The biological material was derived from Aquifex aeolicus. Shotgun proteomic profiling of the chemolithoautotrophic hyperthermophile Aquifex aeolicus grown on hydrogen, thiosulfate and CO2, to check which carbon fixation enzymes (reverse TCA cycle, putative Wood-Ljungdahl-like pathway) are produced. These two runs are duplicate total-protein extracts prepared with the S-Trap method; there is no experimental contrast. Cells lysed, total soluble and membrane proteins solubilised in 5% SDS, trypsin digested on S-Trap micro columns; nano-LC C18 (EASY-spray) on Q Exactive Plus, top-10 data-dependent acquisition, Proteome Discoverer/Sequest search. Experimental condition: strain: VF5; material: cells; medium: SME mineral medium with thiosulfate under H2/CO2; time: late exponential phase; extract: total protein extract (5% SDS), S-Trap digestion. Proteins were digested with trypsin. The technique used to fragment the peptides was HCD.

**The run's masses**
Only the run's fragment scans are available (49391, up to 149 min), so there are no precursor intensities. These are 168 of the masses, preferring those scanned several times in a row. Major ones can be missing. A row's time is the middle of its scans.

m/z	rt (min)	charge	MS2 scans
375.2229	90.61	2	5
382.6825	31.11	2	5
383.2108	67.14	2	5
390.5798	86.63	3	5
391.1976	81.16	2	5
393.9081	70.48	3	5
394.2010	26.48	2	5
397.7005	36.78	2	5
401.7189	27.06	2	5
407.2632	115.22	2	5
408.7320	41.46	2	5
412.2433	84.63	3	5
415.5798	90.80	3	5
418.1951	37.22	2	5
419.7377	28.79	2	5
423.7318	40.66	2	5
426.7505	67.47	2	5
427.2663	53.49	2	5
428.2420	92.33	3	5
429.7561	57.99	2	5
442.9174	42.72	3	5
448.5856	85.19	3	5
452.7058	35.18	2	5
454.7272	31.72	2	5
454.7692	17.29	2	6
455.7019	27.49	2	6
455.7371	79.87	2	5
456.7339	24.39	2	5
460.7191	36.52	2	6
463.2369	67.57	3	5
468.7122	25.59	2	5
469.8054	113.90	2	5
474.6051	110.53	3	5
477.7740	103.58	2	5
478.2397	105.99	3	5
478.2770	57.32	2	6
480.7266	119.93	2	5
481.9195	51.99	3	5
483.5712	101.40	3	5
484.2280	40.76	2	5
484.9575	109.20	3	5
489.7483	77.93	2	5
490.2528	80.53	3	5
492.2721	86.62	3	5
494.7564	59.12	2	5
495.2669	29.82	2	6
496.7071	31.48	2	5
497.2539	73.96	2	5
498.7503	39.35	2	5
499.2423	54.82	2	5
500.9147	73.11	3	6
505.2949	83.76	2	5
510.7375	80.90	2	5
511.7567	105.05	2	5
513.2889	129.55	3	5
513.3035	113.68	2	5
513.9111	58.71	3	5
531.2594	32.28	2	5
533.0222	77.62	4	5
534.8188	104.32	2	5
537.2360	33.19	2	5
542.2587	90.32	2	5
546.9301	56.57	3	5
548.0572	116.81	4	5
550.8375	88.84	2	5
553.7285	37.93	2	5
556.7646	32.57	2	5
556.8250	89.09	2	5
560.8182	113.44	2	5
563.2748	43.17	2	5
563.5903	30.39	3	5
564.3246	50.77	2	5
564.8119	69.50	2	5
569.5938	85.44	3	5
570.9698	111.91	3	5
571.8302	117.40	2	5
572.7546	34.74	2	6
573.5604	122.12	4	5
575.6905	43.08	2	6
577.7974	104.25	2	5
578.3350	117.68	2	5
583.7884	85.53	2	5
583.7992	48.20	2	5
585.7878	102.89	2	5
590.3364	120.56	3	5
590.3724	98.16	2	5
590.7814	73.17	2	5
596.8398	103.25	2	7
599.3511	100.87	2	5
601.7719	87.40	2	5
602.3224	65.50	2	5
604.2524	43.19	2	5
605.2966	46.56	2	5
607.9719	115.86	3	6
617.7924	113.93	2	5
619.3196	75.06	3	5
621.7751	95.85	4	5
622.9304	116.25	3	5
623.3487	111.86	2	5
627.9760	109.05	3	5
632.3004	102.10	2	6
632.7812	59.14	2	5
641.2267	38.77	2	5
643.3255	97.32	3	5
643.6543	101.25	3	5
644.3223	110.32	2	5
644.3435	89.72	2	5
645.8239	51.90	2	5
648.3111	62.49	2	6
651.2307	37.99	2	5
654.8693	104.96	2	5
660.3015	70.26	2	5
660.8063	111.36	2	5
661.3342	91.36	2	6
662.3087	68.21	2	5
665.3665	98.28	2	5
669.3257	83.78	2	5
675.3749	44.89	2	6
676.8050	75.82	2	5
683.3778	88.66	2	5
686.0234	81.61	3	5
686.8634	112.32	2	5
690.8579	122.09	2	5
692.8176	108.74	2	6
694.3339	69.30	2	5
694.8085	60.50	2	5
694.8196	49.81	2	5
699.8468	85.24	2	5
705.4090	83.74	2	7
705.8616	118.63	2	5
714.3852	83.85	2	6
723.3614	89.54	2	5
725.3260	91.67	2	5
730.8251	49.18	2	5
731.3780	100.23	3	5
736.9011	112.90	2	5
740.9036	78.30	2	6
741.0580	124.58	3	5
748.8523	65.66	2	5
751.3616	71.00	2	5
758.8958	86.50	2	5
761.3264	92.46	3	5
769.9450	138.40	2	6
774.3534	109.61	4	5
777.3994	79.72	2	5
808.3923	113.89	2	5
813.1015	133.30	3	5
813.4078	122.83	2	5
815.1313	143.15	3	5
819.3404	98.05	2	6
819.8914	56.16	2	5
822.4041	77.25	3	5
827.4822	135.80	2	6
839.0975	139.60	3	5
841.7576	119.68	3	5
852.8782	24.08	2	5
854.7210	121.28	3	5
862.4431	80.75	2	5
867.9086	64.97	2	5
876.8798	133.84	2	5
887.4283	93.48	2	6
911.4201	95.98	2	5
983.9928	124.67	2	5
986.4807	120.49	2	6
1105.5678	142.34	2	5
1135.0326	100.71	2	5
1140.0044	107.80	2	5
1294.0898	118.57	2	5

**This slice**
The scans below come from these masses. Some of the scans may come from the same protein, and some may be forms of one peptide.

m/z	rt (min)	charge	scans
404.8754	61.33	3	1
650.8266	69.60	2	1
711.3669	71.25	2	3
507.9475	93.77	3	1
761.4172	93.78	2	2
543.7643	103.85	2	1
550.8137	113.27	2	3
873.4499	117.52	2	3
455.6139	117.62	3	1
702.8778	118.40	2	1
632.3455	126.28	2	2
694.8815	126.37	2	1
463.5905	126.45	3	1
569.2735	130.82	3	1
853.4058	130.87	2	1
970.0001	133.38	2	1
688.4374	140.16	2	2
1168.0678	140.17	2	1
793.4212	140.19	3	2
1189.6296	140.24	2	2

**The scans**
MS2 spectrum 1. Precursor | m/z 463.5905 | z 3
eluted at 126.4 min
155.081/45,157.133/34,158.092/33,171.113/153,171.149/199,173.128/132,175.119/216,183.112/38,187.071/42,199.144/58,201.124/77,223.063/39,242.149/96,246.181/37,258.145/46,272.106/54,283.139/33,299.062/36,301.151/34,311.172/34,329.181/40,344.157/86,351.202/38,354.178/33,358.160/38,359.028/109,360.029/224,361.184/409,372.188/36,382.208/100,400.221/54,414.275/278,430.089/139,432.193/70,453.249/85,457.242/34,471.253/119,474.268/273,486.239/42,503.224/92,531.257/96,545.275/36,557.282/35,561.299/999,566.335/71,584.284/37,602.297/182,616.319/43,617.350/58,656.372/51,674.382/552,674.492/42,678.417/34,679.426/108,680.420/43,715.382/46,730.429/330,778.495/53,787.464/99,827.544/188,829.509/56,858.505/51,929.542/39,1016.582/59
ID: VAAMSAAILSLGER 99%
Source protein: Roadblock/LAMTOR2 domain-containing protein (aq_1847, O67700)
Peaks accounted for:
158.092,y1-NH3
171.113,b2
173.128,int(LS-CO)
175.119,y1
183.112,int(LS-H2O)
187.071,int(GE)
201.124,int(LS)
242.149,b3
258.145,int(SLG)
329.181,y6-NH3^2
344.157,y3-NH3
361.184,y3
457.242,y4-NH3
474.268,y4
531.257,b6
561.299,y5
584.284,b7-H2O
602.297,b7
656.372,y6-H2O
674.382,y6
715.382,b8
787.464,y7
858.505,y8
929.542,y9
1016.582,y10

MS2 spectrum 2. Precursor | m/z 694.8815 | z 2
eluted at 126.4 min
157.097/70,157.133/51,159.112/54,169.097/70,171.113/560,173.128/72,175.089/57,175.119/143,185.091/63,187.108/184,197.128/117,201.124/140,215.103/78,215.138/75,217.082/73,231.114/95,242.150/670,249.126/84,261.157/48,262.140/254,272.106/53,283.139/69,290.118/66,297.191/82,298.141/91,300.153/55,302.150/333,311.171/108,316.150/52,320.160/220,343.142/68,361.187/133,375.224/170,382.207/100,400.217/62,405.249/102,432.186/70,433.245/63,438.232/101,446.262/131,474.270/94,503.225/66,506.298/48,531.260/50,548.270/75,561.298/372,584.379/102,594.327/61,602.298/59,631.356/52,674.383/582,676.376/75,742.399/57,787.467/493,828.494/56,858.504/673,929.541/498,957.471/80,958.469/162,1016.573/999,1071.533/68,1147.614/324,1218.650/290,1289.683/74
The same neutral mass as scan 1, at another charge and at about the same time. The peaks in common include scan 1's y3, y4, y5, y6, y7, y8, y9 and y10.
ID: VAAMSAAILSLGER 99%
Source protein: Roadblock/LAMTOR2 domain-containing protein (aq_1847, O67700)
Peaks accounted for:
171.113,b2
173.128,int(LS-CO)
175.119,y1
201.124,int(LS)
242.150,b3
272.106,int(AMS-H2O)
290.118,int(AMS)
300.153,int(LGE)
361.187,y3
474.270,y4
531.260,b6
561.298,y5
602.298,b7
674.383,y6
787.467,y7
858.504,y8
929.541,y9
1016.573,y10
1147.614,y11
1218.650,y12
1289.683,y13
Further peaks fit a co-eluting peptide: VSELSEFGVSFGK, 2+, precursor 693.35. Ions: b2 187.108, b3 316.150, y4 438.232, y6 594.327, y9 957.471

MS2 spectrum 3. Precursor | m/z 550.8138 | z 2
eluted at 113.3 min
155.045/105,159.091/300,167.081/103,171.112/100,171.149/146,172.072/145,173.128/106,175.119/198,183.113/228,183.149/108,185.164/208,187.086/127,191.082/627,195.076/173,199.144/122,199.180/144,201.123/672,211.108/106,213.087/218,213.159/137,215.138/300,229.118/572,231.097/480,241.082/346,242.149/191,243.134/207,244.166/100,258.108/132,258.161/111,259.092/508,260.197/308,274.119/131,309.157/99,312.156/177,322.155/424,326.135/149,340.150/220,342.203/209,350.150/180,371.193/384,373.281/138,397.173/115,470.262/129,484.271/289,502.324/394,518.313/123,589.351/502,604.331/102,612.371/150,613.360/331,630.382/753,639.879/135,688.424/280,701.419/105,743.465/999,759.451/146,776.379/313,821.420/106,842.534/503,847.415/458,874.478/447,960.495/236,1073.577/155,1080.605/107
ID: EEVLQELIK 99%
Source protein: Roadblock/LAMTOR2 domain-containing protein (aq_1847, O67700)
Peaks accounted for:
231.097,a2
241.082,b2-H2O
259.092,b2
260.197,y2
340.150,b3-H2O
342.203,int(EVL)
371.193,int(LQE)
373.281,y3
470.262,int(EVLQ)
502.324,y4
612.371,y5-H2O
613.360,y5-NH3
630.382,y5
743.465,y6
842.534,y7

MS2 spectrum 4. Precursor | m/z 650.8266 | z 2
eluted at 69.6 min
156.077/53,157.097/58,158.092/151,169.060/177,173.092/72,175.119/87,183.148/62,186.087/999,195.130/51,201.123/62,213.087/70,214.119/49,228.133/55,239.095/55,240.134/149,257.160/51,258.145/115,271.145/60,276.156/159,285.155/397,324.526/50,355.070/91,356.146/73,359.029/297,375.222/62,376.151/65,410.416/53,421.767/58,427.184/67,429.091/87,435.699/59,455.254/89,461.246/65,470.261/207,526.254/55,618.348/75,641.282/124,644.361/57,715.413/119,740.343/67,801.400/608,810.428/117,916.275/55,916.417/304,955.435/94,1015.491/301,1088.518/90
ID: none found

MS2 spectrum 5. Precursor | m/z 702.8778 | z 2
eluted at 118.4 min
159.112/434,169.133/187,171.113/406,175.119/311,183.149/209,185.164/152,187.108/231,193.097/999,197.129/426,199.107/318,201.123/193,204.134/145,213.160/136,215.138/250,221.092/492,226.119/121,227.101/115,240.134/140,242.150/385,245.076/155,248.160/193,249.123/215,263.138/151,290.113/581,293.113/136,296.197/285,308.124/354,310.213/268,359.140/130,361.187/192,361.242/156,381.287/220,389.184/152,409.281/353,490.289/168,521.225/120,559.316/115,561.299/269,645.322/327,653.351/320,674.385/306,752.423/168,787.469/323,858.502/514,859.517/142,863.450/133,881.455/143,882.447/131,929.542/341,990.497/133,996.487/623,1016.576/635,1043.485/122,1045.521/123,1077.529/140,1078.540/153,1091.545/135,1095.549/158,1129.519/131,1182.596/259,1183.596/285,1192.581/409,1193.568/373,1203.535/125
Against scan 1, the neutral mass is about 15.99 Da heavier. The peaks in common include that scan's y1, y3, y5, y6, y7, y8, y9 and y10.
ID: VAAM[+15.9949]SAAILSLGER 99%
Source protein: Roadblock/LAMTOR2 domain-containing protein (aq_1847, O67700)
Peaks accounted for:
171.113,b2
175.119,y1
242.150,b3
361.187,y3
389.184,b4
561.299,y5
653.351,y13^2
674.385,y6
787.469,y7
858.502,y8
929.542,y9
1016.576,y10
Further peaks fit a co-eluting peptide: GYSVDEVYELTK, 2+, precursor 701.84. Ions: b2 221.092, y2 248.160, b3 308.124, y3 361.242, y4 490.289, y6 752.423, y8 996.487, y10 1182.596

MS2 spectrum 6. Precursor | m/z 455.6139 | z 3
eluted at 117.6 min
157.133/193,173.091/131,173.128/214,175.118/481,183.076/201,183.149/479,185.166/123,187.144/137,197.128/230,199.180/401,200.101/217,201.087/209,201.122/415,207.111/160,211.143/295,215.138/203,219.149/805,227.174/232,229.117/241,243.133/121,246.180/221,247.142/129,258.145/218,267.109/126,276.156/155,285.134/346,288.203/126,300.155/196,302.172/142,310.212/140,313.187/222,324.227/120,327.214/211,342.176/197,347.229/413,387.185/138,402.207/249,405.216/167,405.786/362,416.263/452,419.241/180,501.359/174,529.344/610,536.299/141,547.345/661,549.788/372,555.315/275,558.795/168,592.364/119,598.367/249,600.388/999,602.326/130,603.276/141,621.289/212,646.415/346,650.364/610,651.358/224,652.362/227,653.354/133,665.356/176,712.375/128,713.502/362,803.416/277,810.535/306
ID: ILAQEPIAIQLR 99%
Source protein: Protein QmcA (ebs, O67057)
Peaks accounted for:
175.118,y1
199.180,a2
227.174,b2
288.203,y2
313.187,int(LAQ)
416.263,y3
529.344,y4
555.315,b5
600.388,y5
652.362,b6
810.535,y7

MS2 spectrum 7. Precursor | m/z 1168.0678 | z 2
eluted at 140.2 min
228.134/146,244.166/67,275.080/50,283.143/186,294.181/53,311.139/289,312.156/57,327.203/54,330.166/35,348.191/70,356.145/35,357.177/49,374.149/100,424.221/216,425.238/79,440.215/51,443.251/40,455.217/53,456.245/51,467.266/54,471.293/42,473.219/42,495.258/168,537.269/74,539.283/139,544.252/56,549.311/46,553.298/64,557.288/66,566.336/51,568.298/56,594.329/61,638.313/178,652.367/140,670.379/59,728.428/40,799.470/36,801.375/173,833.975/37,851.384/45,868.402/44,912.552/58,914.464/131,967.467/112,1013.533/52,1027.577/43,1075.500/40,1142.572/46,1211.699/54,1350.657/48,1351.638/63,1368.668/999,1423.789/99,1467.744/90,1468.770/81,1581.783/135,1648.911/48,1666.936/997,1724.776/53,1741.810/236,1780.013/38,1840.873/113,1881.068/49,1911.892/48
ID: FYLAVC[+57.0215]NVPEEVLYTNEFK 99%
Source protein: Glycosidase (aq_1142, O67215)
Peaks accounted for:
275.080,int(C[+57.0215]N)
283.143,a2
294.181,y2
311.139,b2
348.191,int(YLA)
356.145,int(PEE)
374.149,int(VC[+57.0215]N)
424.221,b3
440.215,int(NVPE)
455.217,int(VPEE)
467.266,a4
473.219,int(VC[+57.0215]NV)
495.258,b4
537.269,y4
566.336,a5
568.298,int(PEEVL)
594.329,b5
638.313,y5
801.375,y6
851.384,b7-NH3
868.402,b7
914.464,y7
967.467,b8
1013.533,y8
1142.572,y9
1350.657,y11-H2O
1351.638,y11-NH3
1368.668,y11
1467.744,y12
1581.783,y13
1724.776,y14-NH3
1741.810,y14
1840.873,y15
1911.892,y16
Further peaks fit a co-eluting peptide: VQVETIPTGSLALDIATGVGGIPK, 2+, precursor 1168.65. Ions: b2 228.134, y2 244.166, b3 327.203, b4 456.245, y5 471.293, b6 670.379, y8 728.428, y9 799.470, y10 912.552, y11 1027.577, y13 1211.699, y18 1666.936, y19 1780.013, y20 1881.068

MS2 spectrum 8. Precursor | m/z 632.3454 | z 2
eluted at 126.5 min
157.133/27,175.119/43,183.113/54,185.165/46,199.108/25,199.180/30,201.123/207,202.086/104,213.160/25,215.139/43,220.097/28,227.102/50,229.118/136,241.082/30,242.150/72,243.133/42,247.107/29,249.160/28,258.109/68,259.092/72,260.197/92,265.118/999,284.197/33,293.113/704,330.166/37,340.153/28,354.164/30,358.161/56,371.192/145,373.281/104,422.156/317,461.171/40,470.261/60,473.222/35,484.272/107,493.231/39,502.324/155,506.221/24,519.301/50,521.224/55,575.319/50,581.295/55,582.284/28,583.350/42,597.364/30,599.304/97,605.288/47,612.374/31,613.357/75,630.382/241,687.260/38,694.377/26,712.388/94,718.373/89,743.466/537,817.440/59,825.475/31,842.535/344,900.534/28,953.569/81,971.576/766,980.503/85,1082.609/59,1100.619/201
Compared with scan 3, the neutral mass is about 163.06 Da heavier. The peaks in common include scan 3's y2, y3, y4, y5, y6 and y7. Moved by the same mass: scan 3's b2 to 422.156 (b3 here).
ID: YEEVLQELIK 99%
Source protein: Roadblock/LAMTOR2 domain-containing protein (aq_1847, O67700)
Peaks accounted for:
185.165,int(VL-CO)
201.123,int(EV-CO)
213.160,int(VL)
215.139,int(EL-CO)
229.118,int(EV)
241.082,int(EE-H2O)
242.150,int(LQ)
243.133,int(EL)
258.109,int(QE)
259.092,int(EE)
260.197,y2
265.118,a2
293.113,b2
340.153,int(EEV-H2O)
358.161,int(EEV)
371.192,int(LQE)
373.281,y3
422.156,b3
470.261,int(EVLQ)
484.272,int(LQEL)
493.231,a4
502.324,y4
521.224,b4
612.374,y5-H2O
613.357,y5-NH3
630.382,y5
743.466,y6
842.535,y7
953.569,y8-H2O
971.576,y8
1082.609,y9-H2O
1100.619,y9

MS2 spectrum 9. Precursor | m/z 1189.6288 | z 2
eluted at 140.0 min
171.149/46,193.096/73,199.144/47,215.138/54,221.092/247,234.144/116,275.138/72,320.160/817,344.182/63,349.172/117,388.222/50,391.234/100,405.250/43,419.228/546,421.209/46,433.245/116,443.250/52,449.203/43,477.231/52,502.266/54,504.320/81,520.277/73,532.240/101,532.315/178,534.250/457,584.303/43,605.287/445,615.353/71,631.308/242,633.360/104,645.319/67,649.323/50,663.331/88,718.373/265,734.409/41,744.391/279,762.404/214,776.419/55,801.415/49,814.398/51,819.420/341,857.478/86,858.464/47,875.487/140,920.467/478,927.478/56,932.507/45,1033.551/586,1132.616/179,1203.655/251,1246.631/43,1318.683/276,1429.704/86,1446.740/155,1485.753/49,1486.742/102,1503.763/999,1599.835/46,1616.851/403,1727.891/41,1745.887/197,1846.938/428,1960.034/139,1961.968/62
ID: GYVVITEIGQDAVLTTLAGQDSK 99%
Source protein: Roadblock/LAMTOR2 domain-containing protein (aq_1847, O67700)
Peaks accounted for:
171.149,int(VV-CO)
193.096,a2
199.144,int(VV)
215.138,int(IT)
221.092,b2
234.144,y2
320.160,b3
344.182,int(ITE)
349.172,y3
391.234,a4
419.228,b4
443.250,int(VITE)
477.231,y4
504.320,a5
532.315,b5
534.250,y5
605.287,y6
615.353,b6-H2O
633.360,b6
718.373,y7
734.409,a7
744.391,b7-H2O
762.404,b7
801.415,y8-H2O
819.420,y8
857.478,b8-H2O
875.487,b8
920.467,y9
932.507,b9
1033.551,y10
1132.616,y11
1203.655,y12
1246.631,b12
1318.683,y13
1429.704,y14-NH3
1446.740,y14
1485.753,y15-H2O
1486.742,y15-NH3
1503.763,y15
1616.851,y16
1727.891,y17-H2O
1745.887,y17
1846.938,y18
1960.034,y19

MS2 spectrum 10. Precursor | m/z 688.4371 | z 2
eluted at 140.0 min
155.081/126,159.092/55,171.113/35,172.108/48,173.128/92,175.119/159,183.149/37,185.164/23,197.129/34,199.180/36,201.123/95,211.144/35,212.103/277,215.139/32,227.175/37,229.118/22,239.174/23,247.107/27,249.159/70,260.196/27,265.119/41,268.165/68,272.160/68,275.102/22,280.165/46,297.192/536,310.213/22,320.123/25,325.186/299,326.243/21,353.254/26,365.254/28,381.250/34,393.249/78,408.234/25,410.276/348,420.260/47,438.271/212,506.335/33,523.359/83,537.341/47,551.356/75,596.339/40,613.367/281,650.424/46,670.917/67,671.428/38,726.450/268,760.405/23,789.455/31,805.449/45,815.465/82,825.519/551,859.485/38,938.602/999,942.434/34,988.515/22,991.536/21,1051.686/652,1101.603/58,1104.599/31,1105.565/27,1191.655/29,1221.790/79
ID: GPGLIIVIPIIDR 99%
Source protein: Protein QmcA (ebs, O67057)
Peaks accounted for:
155.081,b2
171.113,int(GL)
175.119,y1
183.149,int(IP-CO)
199.180,int(LI-CO)
201.123,int(ID-CO)
211.144,int(IP)
212.103,b3
227.175,int(LI)
229.118,int(ID)
268.165,int(PGL)
297.192,a4
310.213,int(VIP)
325.186,b4
326.243,int(IIV)
381.250,int(PGLI)
410.276,a5
420.260,b5-H2O
438.271,b5
523.359,a6
551.356,b6
596.339,y5-NH3
613.367,y5
650.424,b7
726.450,y6
825.519,y7
938.602,y8
1051.686,y9
1221.790,y11

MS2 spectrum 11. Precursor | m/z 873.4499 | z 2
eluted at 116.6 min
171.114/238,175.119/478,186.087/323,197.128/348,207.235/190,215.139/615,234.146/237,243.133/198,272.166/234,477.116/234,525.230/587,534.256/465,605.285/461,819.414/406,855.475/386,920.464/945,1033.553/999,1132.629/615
Compared with scan 9, the neutral mass is about 632.36 Da lighter. Shared peaks include that scan's y2, y5, y6, y8, y9, y10 and y11. Moved by the same mass: that scan's b8 to 243.133 (b2 here).
ID: EIGQDAVLTTLAGQDSK 99%
Source protein: Roadblock/LAMTOR2 domain-containing protein (aq_1847, O67700)
Peaks accounted for:
171.114,int(IG)
186.087,int(GQ)
215.139,a2
234.146,y2
243.133,b2
525.230,b5-H2O
534.256,y5
605.285,y6
819.414,y8
920.464,y9
1033.553,y10
1132.629,y11

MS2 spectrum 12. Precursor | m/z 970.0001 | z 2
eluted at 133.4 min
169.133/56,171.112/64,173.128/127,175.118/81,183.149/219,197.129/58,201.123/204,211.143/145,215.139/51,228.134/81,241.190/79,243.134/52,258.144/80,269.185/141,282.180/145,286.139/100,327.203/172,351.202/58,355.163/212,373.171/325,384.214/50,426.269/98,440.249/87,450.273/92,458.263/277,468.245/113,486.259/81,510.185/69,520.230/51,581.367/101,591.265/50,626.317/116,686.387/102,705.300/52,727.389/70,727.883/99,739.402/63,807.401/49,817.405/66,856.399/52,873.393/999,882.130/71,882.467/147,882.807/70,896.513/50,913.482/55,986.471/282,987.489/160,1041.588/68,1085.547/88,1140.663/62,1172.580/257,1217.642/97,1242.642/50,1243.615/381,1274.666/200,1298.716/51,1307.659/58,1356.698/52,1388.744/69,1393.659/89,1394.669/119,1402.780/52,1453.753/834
ID: SLDGLPIASVLPANAEEDK 99%
Source protein: Roadblock/LAMTOR2 domain-containing protein (aq_1847, O67700)
Peaks accounted for:
171.112,int(GL)
173.128,a2
183.149,int(LP-CO)
201.123,b2
211.143,int(LP)
258.144,int(ASV)
282.180,int(PIA)
286.139,int(LDG)
355.163,b4-H2O
373.171,b4
458.263,a5
468.245,b5-H2O
486.259,b5
520.230,y4
581.367,int(PIASVL)
591.265,y5
705.300,y6
727.389,y14^2
873.393,y8
986.471,y9
1085.547,y10
1172.580,y11
1243.615,y12
1356.698,y13
1453.753,y14

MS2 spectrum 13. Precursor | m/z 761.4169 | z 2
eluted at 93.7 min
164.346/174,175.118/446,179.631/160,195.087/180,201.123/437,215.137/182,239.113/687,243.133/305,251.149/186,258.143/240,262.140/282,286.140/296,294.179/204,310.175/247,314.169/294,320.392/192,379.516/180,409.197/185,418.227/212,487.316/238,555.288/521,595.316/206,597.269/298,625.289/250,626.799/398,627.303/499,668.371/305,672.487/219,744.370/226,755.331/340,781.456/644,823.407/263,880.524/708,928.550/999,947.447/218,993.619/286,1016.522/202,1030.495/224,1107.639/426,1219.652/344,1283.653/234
ID: VGEENLVLIHGVDK 99%
Source protein: Glycosidase (aq_1142, O67215)
Peaks accounted for:
258.143,a3
262.140,y2
286.140,b3
418.227,y4
555.288,y5
625.289,b6-NH3
668.371,y6
781.456,y7
880.524,y8
993.619,y9
1107.639,y10
1219.652,y11-NH3

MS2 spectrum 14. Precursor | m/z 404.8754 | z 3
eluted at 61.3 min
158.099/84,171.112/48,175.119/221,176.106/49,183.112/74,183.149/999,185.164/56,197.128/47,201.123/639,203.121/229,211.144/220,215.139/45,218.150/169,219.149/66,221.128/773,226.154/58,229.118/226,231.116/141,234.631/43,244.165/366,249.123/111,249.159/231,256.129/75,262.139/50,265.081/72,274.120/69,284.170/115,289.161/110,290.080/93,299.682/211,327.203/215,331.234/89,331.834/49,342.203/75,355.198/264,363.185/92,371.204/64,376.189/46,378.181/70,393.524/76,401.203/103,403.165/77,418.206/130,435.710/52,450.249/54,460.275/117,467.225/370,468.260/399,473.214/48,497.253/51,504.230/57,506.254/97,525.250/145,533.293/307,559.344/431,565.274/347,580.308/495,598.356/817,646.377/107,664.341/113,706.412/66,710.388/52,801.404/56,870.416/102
ID: NPSIHVFENR 90%
Source protein: Glycosidase (aq_1142, O67215)
Peaks accounted for:
175.119,y1
289.161,y2
401.203,y6^2
418.206,y3
565.274,y4
664.341,y5
801.404,y6

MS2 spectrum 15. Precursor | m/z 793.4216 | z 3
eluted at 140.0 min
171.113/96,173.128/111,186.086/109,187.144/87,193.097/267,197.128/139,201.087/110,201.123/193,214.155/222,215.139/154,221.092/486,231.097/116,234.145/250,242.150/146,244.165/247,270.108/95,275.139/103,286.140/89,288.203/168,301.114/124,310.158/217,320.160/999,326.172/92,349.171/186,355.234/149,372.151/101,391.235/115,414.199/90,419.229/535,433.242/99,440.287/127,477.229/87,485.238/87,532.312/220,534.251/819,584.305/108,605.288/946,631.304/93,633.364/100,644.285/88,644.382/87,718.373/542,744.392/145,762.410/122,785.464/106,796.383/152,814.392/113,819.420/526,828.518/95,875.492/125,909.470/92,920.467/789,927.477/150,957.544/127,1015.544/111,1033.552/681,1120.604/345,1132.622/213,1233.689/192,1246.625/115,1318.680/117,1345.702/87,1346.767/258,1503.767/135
Same neutral mass as scan 9, in a different charge state and at about the same time. The peaks in common include scan 9's y6, y7, y8, y9, y10, y11, y13 and y15.
ID: GYVVITEIGQDAVLTTLAGQDSK 99%
Source protein: Roadblock/LAMTOR2 domain-containing protein (aq_1847, O67700)
Peaks accounted for:
171.113,int(IG)
186.086,int(GQ)
187.144,int(IT-CO)
193.097,a2
197.128,int(IT-H2O)
215.139,int(IT)
221.092,b2
231.097,int(TE)
234.145,y2
242.150,int(LAG)
286.140,int(DAV)
301.114,int(GQD)
320.160,b3
349.171,y3
372.151,int(GQDA)
391.235,a4
414.199,int(IGQD)
419.229,b4
477.229,y4
532.312,b5
534.251,y5
605.288,y6
633.364,b6
718.373,y7
744.392,b7-H2O
762.410,b7
819.420,y8
875.492,b8
920.467,y9
1015.544,y10-H2O
1033.552,y10
1132.622,y11
1246.625,b12
1318.680,y13
1345.702,b13
1503.767,y15

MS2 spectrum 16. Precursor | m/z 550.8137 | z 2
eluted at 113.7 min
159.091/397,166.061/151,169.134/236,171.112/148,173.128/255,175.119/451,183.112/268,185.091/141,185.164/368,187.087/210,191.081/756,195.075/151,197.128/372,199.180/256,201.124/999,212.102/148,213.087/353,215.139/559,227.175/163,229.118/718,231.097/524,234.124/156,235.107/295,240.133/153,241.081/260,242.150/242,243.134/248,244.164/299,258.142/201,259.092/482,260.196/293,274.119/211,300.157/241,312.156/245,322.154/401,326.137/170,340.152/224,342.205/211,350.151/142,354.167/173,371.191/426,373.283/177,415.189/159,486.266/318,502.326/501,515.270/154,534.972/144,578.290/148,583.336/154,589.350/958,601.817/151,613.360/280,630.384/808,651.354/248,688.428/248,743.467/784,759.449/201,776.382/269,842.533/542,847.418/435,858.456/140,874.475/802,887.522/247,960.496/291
Same precursor as scan 3 and at about the same time. Recurring here: that scan's b2, y2, y3, y4, y5, y6 and y7.
ID: EEVLQELIK 99%
Source protein: Roadblock/LAMTOR2 domain-containing protein (aq_1847, O67700)
Peaks accounted for:
231.097,a2
241.081,b2-H2O
259.092,b2
260.196,y2
340.152,b3-H2O
342.205,int(EVL)
371.191,int(LQE)
373.283,y3
502.326,y4
613.360,y5-NH3
630.384,y5
743.467,y6
842.533,y7

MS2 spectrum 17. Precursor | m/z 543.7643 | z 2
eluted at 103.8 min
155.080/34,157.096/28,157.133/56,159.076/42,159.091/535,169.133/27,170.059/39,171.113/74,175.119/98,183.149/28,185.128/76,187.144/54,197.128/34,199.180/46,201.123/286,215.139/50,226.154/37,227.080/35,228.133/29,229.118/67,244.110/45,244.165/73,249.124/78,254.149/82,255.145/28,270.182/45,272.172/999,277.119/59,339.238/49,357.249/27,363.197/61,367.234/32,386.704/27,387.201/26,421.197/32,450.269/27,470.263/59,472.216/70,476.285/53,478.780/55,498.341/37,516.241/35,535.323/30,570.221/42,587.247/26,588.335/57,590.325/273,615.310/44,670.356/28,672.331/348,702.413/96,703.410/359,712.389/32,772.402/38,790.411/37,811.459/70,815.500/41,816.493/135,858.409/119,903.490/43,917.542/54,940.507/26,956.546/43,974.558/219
ID: DLWGVEDPR 99%
Source protein: Glycosidase (aq_1142, O67215)
Peaks accounted for:
157.096,int(GV)
159.091,imm(W)
175.119,y1
201.123,a2
229.118,b2
244.110,int(WG)
255.145,y2-NH3
272.172,y2
387.201,y3
421.197,y7-NH3^2
472.216,b4
516.241,y4
615.310,y5
672.331,y6
858.409,y7

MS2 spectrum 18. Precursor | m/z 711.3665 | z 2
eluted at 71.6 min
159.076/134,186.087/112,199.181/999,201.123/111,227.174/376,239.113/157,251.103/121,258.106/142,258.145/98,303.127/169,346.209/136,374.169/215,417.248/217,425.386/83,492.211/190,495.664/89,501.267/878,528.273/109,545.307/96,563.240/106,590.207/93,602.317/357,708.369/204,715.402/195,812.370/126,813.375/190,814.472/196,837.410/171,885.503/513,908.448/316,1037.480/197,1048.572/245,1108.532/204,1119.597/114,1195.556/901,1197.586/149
ID: IISAEAEYQAAQK 99%
Source protein: Protein QmcA (ebs, O67057)
Peaks accounted for:
159.076,int(SA)
199.181,a2
201.123,int(IS)
227.174,b2
258.145,y2-NH3
346.209,y3
417.248,y4
492.211,int(AEYQ)
528.273,y5-NH3
545.307,y5
708.369,y6
837.410,y7
908.448,y8
1037.480,y9
1108.532,y10
1195.556,y11

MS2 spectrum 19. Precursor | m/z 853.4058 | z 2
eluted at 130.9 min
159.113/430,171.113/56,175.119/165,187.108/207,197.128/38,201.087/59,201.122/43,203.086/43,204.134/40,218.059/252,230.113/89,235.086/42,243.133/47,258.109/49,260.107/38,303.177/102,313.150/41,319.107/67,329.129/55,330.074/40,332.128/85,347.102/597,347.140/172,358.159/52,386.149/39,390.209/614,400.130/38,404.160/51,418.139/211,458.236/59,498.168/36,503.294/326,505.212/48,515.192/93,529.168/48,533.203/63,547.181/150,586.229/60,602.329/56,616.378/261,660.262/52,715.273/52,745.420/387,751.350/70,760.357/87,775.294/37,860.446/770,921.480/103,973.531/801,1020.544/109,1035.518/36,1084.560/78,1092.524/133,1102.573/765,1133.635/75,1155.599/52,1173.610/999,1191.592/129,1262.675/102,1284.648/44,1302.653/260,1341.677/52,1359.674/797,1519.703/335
ID: SVC[+57.0215]GEAELDELLSQR 99%
Source protein: Protein QmcA (ebs, O67057)
Peaks accounted for:
159.113,a2
175.119,y1
187.108,b2
201.087,int(EA)
201.122,int(LS)
218.059,int(C[+57.0215]G)
243.133,int(EL)
258.109,int(GEA)
260.107,int(VC[+57.0215])
303.177,y2
329.129,b3-H2O
347.102,int(C[+57.0215]GE)
347.140,b3
358.159,int(ELD)
386.149,b4-H2O
390.209,y3
404.160,b4
418.139,int(C[+57.0215]GEA)
503.294,y4
515.192,b5-H2O
533.203,b5
586.229,b6-H2O
616.378,y5
715.273,b7-H2O
745.420,y6
751.350,y13-H2O^2
760.357,y13^2
860.446,y7
973.531,y8
1084.560,y9-H2O
1102.573,y9
1155.599,y10-H2O
1173.610,y10
1284.648,y11-H2O
1302.653,y11
1359.674,y12
1519.703,y13

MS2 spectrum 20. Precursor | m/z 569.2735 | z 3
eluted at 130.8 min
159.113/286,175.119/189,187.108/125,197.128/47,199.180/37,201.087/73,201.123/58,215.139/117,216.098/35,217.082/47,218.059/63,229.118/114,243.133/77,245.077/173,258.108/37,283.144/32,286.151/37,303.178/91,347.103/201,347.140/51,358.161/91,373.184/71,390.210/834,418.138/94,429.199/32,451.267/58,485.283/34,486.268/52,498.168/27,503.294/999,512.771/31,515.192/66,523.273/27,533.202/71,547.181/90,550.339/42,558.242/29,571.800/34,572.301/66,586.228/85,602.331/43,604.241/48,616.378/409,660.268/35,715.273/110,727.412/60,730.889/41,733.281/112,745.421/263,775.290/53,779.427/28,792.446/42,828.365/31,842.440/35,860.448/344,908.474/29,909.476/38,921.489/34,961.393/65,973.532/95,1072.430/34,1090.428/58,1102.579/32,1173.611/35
The same neutral mass as scan 19, at another charge and at about the same time. Recurring here: scan 19's y3, y4, y5, y6, y7, y8, y9 and y10.
ID: SVC[+57.0215]GEAELDELLSQR 99%
Source protein: Protein QmcA (ebs, O67057)
Peaks accounted for:
159.113,a2
175.119,y1
187.108,b2
201.087,int(EA)
201.123,int(LS)
215.139,int(EL-CO)
216.098,int(SQ)
217.082,int(DE-CO)
218.059,int(C[+57.0215]G)
229.118,int(LD)
243.133,int(EL)
245.077,int(DE)
258.108,int(GEA)
286.151,y2-NH3
303.178,y2
347.103,int(C[+57.0215]GE)
347.140,b3
358.161,int(ELD)
373.184,y3-NH3
390.210,y3
418.138,int(C[+57.0215]GEA)
429.199,int(AELD)
485.283,y4-H2O
486.268,y4-NH3
503.294,y4
515.192,b5-H2O
533.202,b5
586.228,b6-H2O
604.241,b6
616.378,y5
715.273,b7-H2O
727.412,y6-H2O
733.281,b7
745.421,y6
842.440,y7-H2O
860.448,y7
961.393,b9
973.532,y8
1072.430,b10-H2O
1090.428,b10
1102.579,y9
1173.611,y10

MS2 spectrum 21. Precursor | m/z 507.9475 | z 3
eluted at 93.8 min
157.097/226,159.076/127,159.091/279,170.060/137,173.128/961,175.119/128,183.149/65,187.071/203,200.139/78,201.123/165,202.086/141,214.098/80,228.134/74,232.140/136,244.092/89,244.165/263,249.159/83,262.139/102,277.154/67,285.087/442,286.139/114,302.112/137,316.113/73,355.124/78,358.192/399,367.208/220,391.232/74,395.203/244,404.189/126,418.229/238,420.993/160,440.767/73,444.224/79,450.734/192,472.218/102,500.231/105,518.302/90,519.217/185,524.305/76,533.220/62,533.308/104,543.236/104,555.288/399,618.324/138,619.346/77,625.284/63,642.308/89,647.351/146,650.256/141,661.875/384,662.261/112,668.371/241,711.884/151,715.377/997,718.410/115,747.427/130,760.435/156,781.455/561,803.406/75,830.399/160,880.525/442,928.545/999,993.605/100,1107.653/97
Same neutral mass as scan 13, at another charge and at about the same time. Shared peaks include scan 13's y2, y4, y5, y6, y7, y8, y9 and y10.
ID: VGEENLVLIHGVDK 99%
Source protein: Glycosidase (aq_1142, O67215)
Peaks accounted for:
157.097,b2
262.139,y2
286.139,b3
316.113,int(GEE)
391.232,y7^2
418.229,y4
440.767,y8^2
555.288,y5
625.284,b6-NH3
642.308,b6
668.371,y6
711.884,y13^2
781.455,y7
880.525,y8
993.605,y9
1107.653,y10

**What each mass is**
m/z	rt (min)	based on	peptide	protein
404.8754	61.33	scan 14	NPSIHVFENR	Glycosidase (O67215)
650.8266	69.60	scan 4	not assigned	-
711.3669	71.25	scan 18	IISAEAEYQAAQK	ebs
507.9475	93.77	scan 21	VGEENLVLIHGVDK	Glycosidase (O67215)
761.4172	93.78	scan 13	VGEENLVLIHGVDK	Glycosidase (O67215)
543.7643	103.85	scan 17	DLWGVEDPR	Glycosidase (O67215)
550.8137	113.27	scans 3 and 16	EEVLQELIK	Roadblock/LAMTOR2 domain-containing protein (O67700)
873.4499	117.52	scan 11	EIGQDAVLTTLAGQDSK	Roadblock/LAMTOR2 domain-containing protein (O67700)
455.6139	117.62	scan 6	ILAQEPIAIQLR	ebs
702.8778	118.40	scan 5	VAAM[+15.9949]SAAILSLGER	Roadblock/LAMTOR2 domain-containing protein (O67700)
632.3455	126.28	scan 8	YEEVLQELIK	Roadblock/LAMTOR2 domain-containing protein (O67700)
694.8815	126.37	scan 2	VAAMSAAILSLGER	Roadblock/LAMTOR2 domain-containing protein (O67700)
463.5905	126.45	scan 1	VAAMSAAILSLGER	Roadblock/LAMTOR2 domain-containing protein (O67700)
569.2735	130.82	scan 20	SVC[+57.0215]GEAELDELLSQR	ebs
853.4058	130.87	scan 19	SVC[+57.0215]GEAELDELLSQR	ebs
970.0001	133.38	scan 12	SLDGLPIASVLPANAEEDK	Roadblock/LAMTOR2 domain-containing protein (O67700)
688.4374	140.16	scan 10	GPGLIIVIPIIDR	ebs
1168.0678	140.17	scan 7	FYLAVC[+57.0215]NVPEEVLYTNEFK	Glycosidase (O67215)
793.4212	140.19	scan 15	GYVVITEIGQDAVLTTLAGQDSK	Roadblock/LAMTOR2 domain-containing protein (O67700)
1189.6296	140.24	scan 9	GYVVITEIGQDAVLTTLAGQDSK	Roadblock/LAMTOR2 domain-containing protein (O67700)

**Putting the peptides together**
- Scans 1, 2, 3, 5, 8, 9, 11, 12, 15 and 16: 6 peptides of Roadblock/LAMTOR2 domain-containing protein (aq_1847, O67700). These scans cover residues 4-13, 24-56 and 76-98 of its 117 residues.
- Scans 6, 10, 18, 19 and 20: 4 peptides of Protein QmcA (ebs, O67057). These scans cover residues 45-57, 120-134, 188-200 and 207-218 of its 253 residues.
- Scans 7, 13, 14, 17 and 21: 4 peptides of Glycosidase (aq_1142, O67215). These scans cover residues 53-62, 111-119, 203-221 and 250-263 of its 349 residues.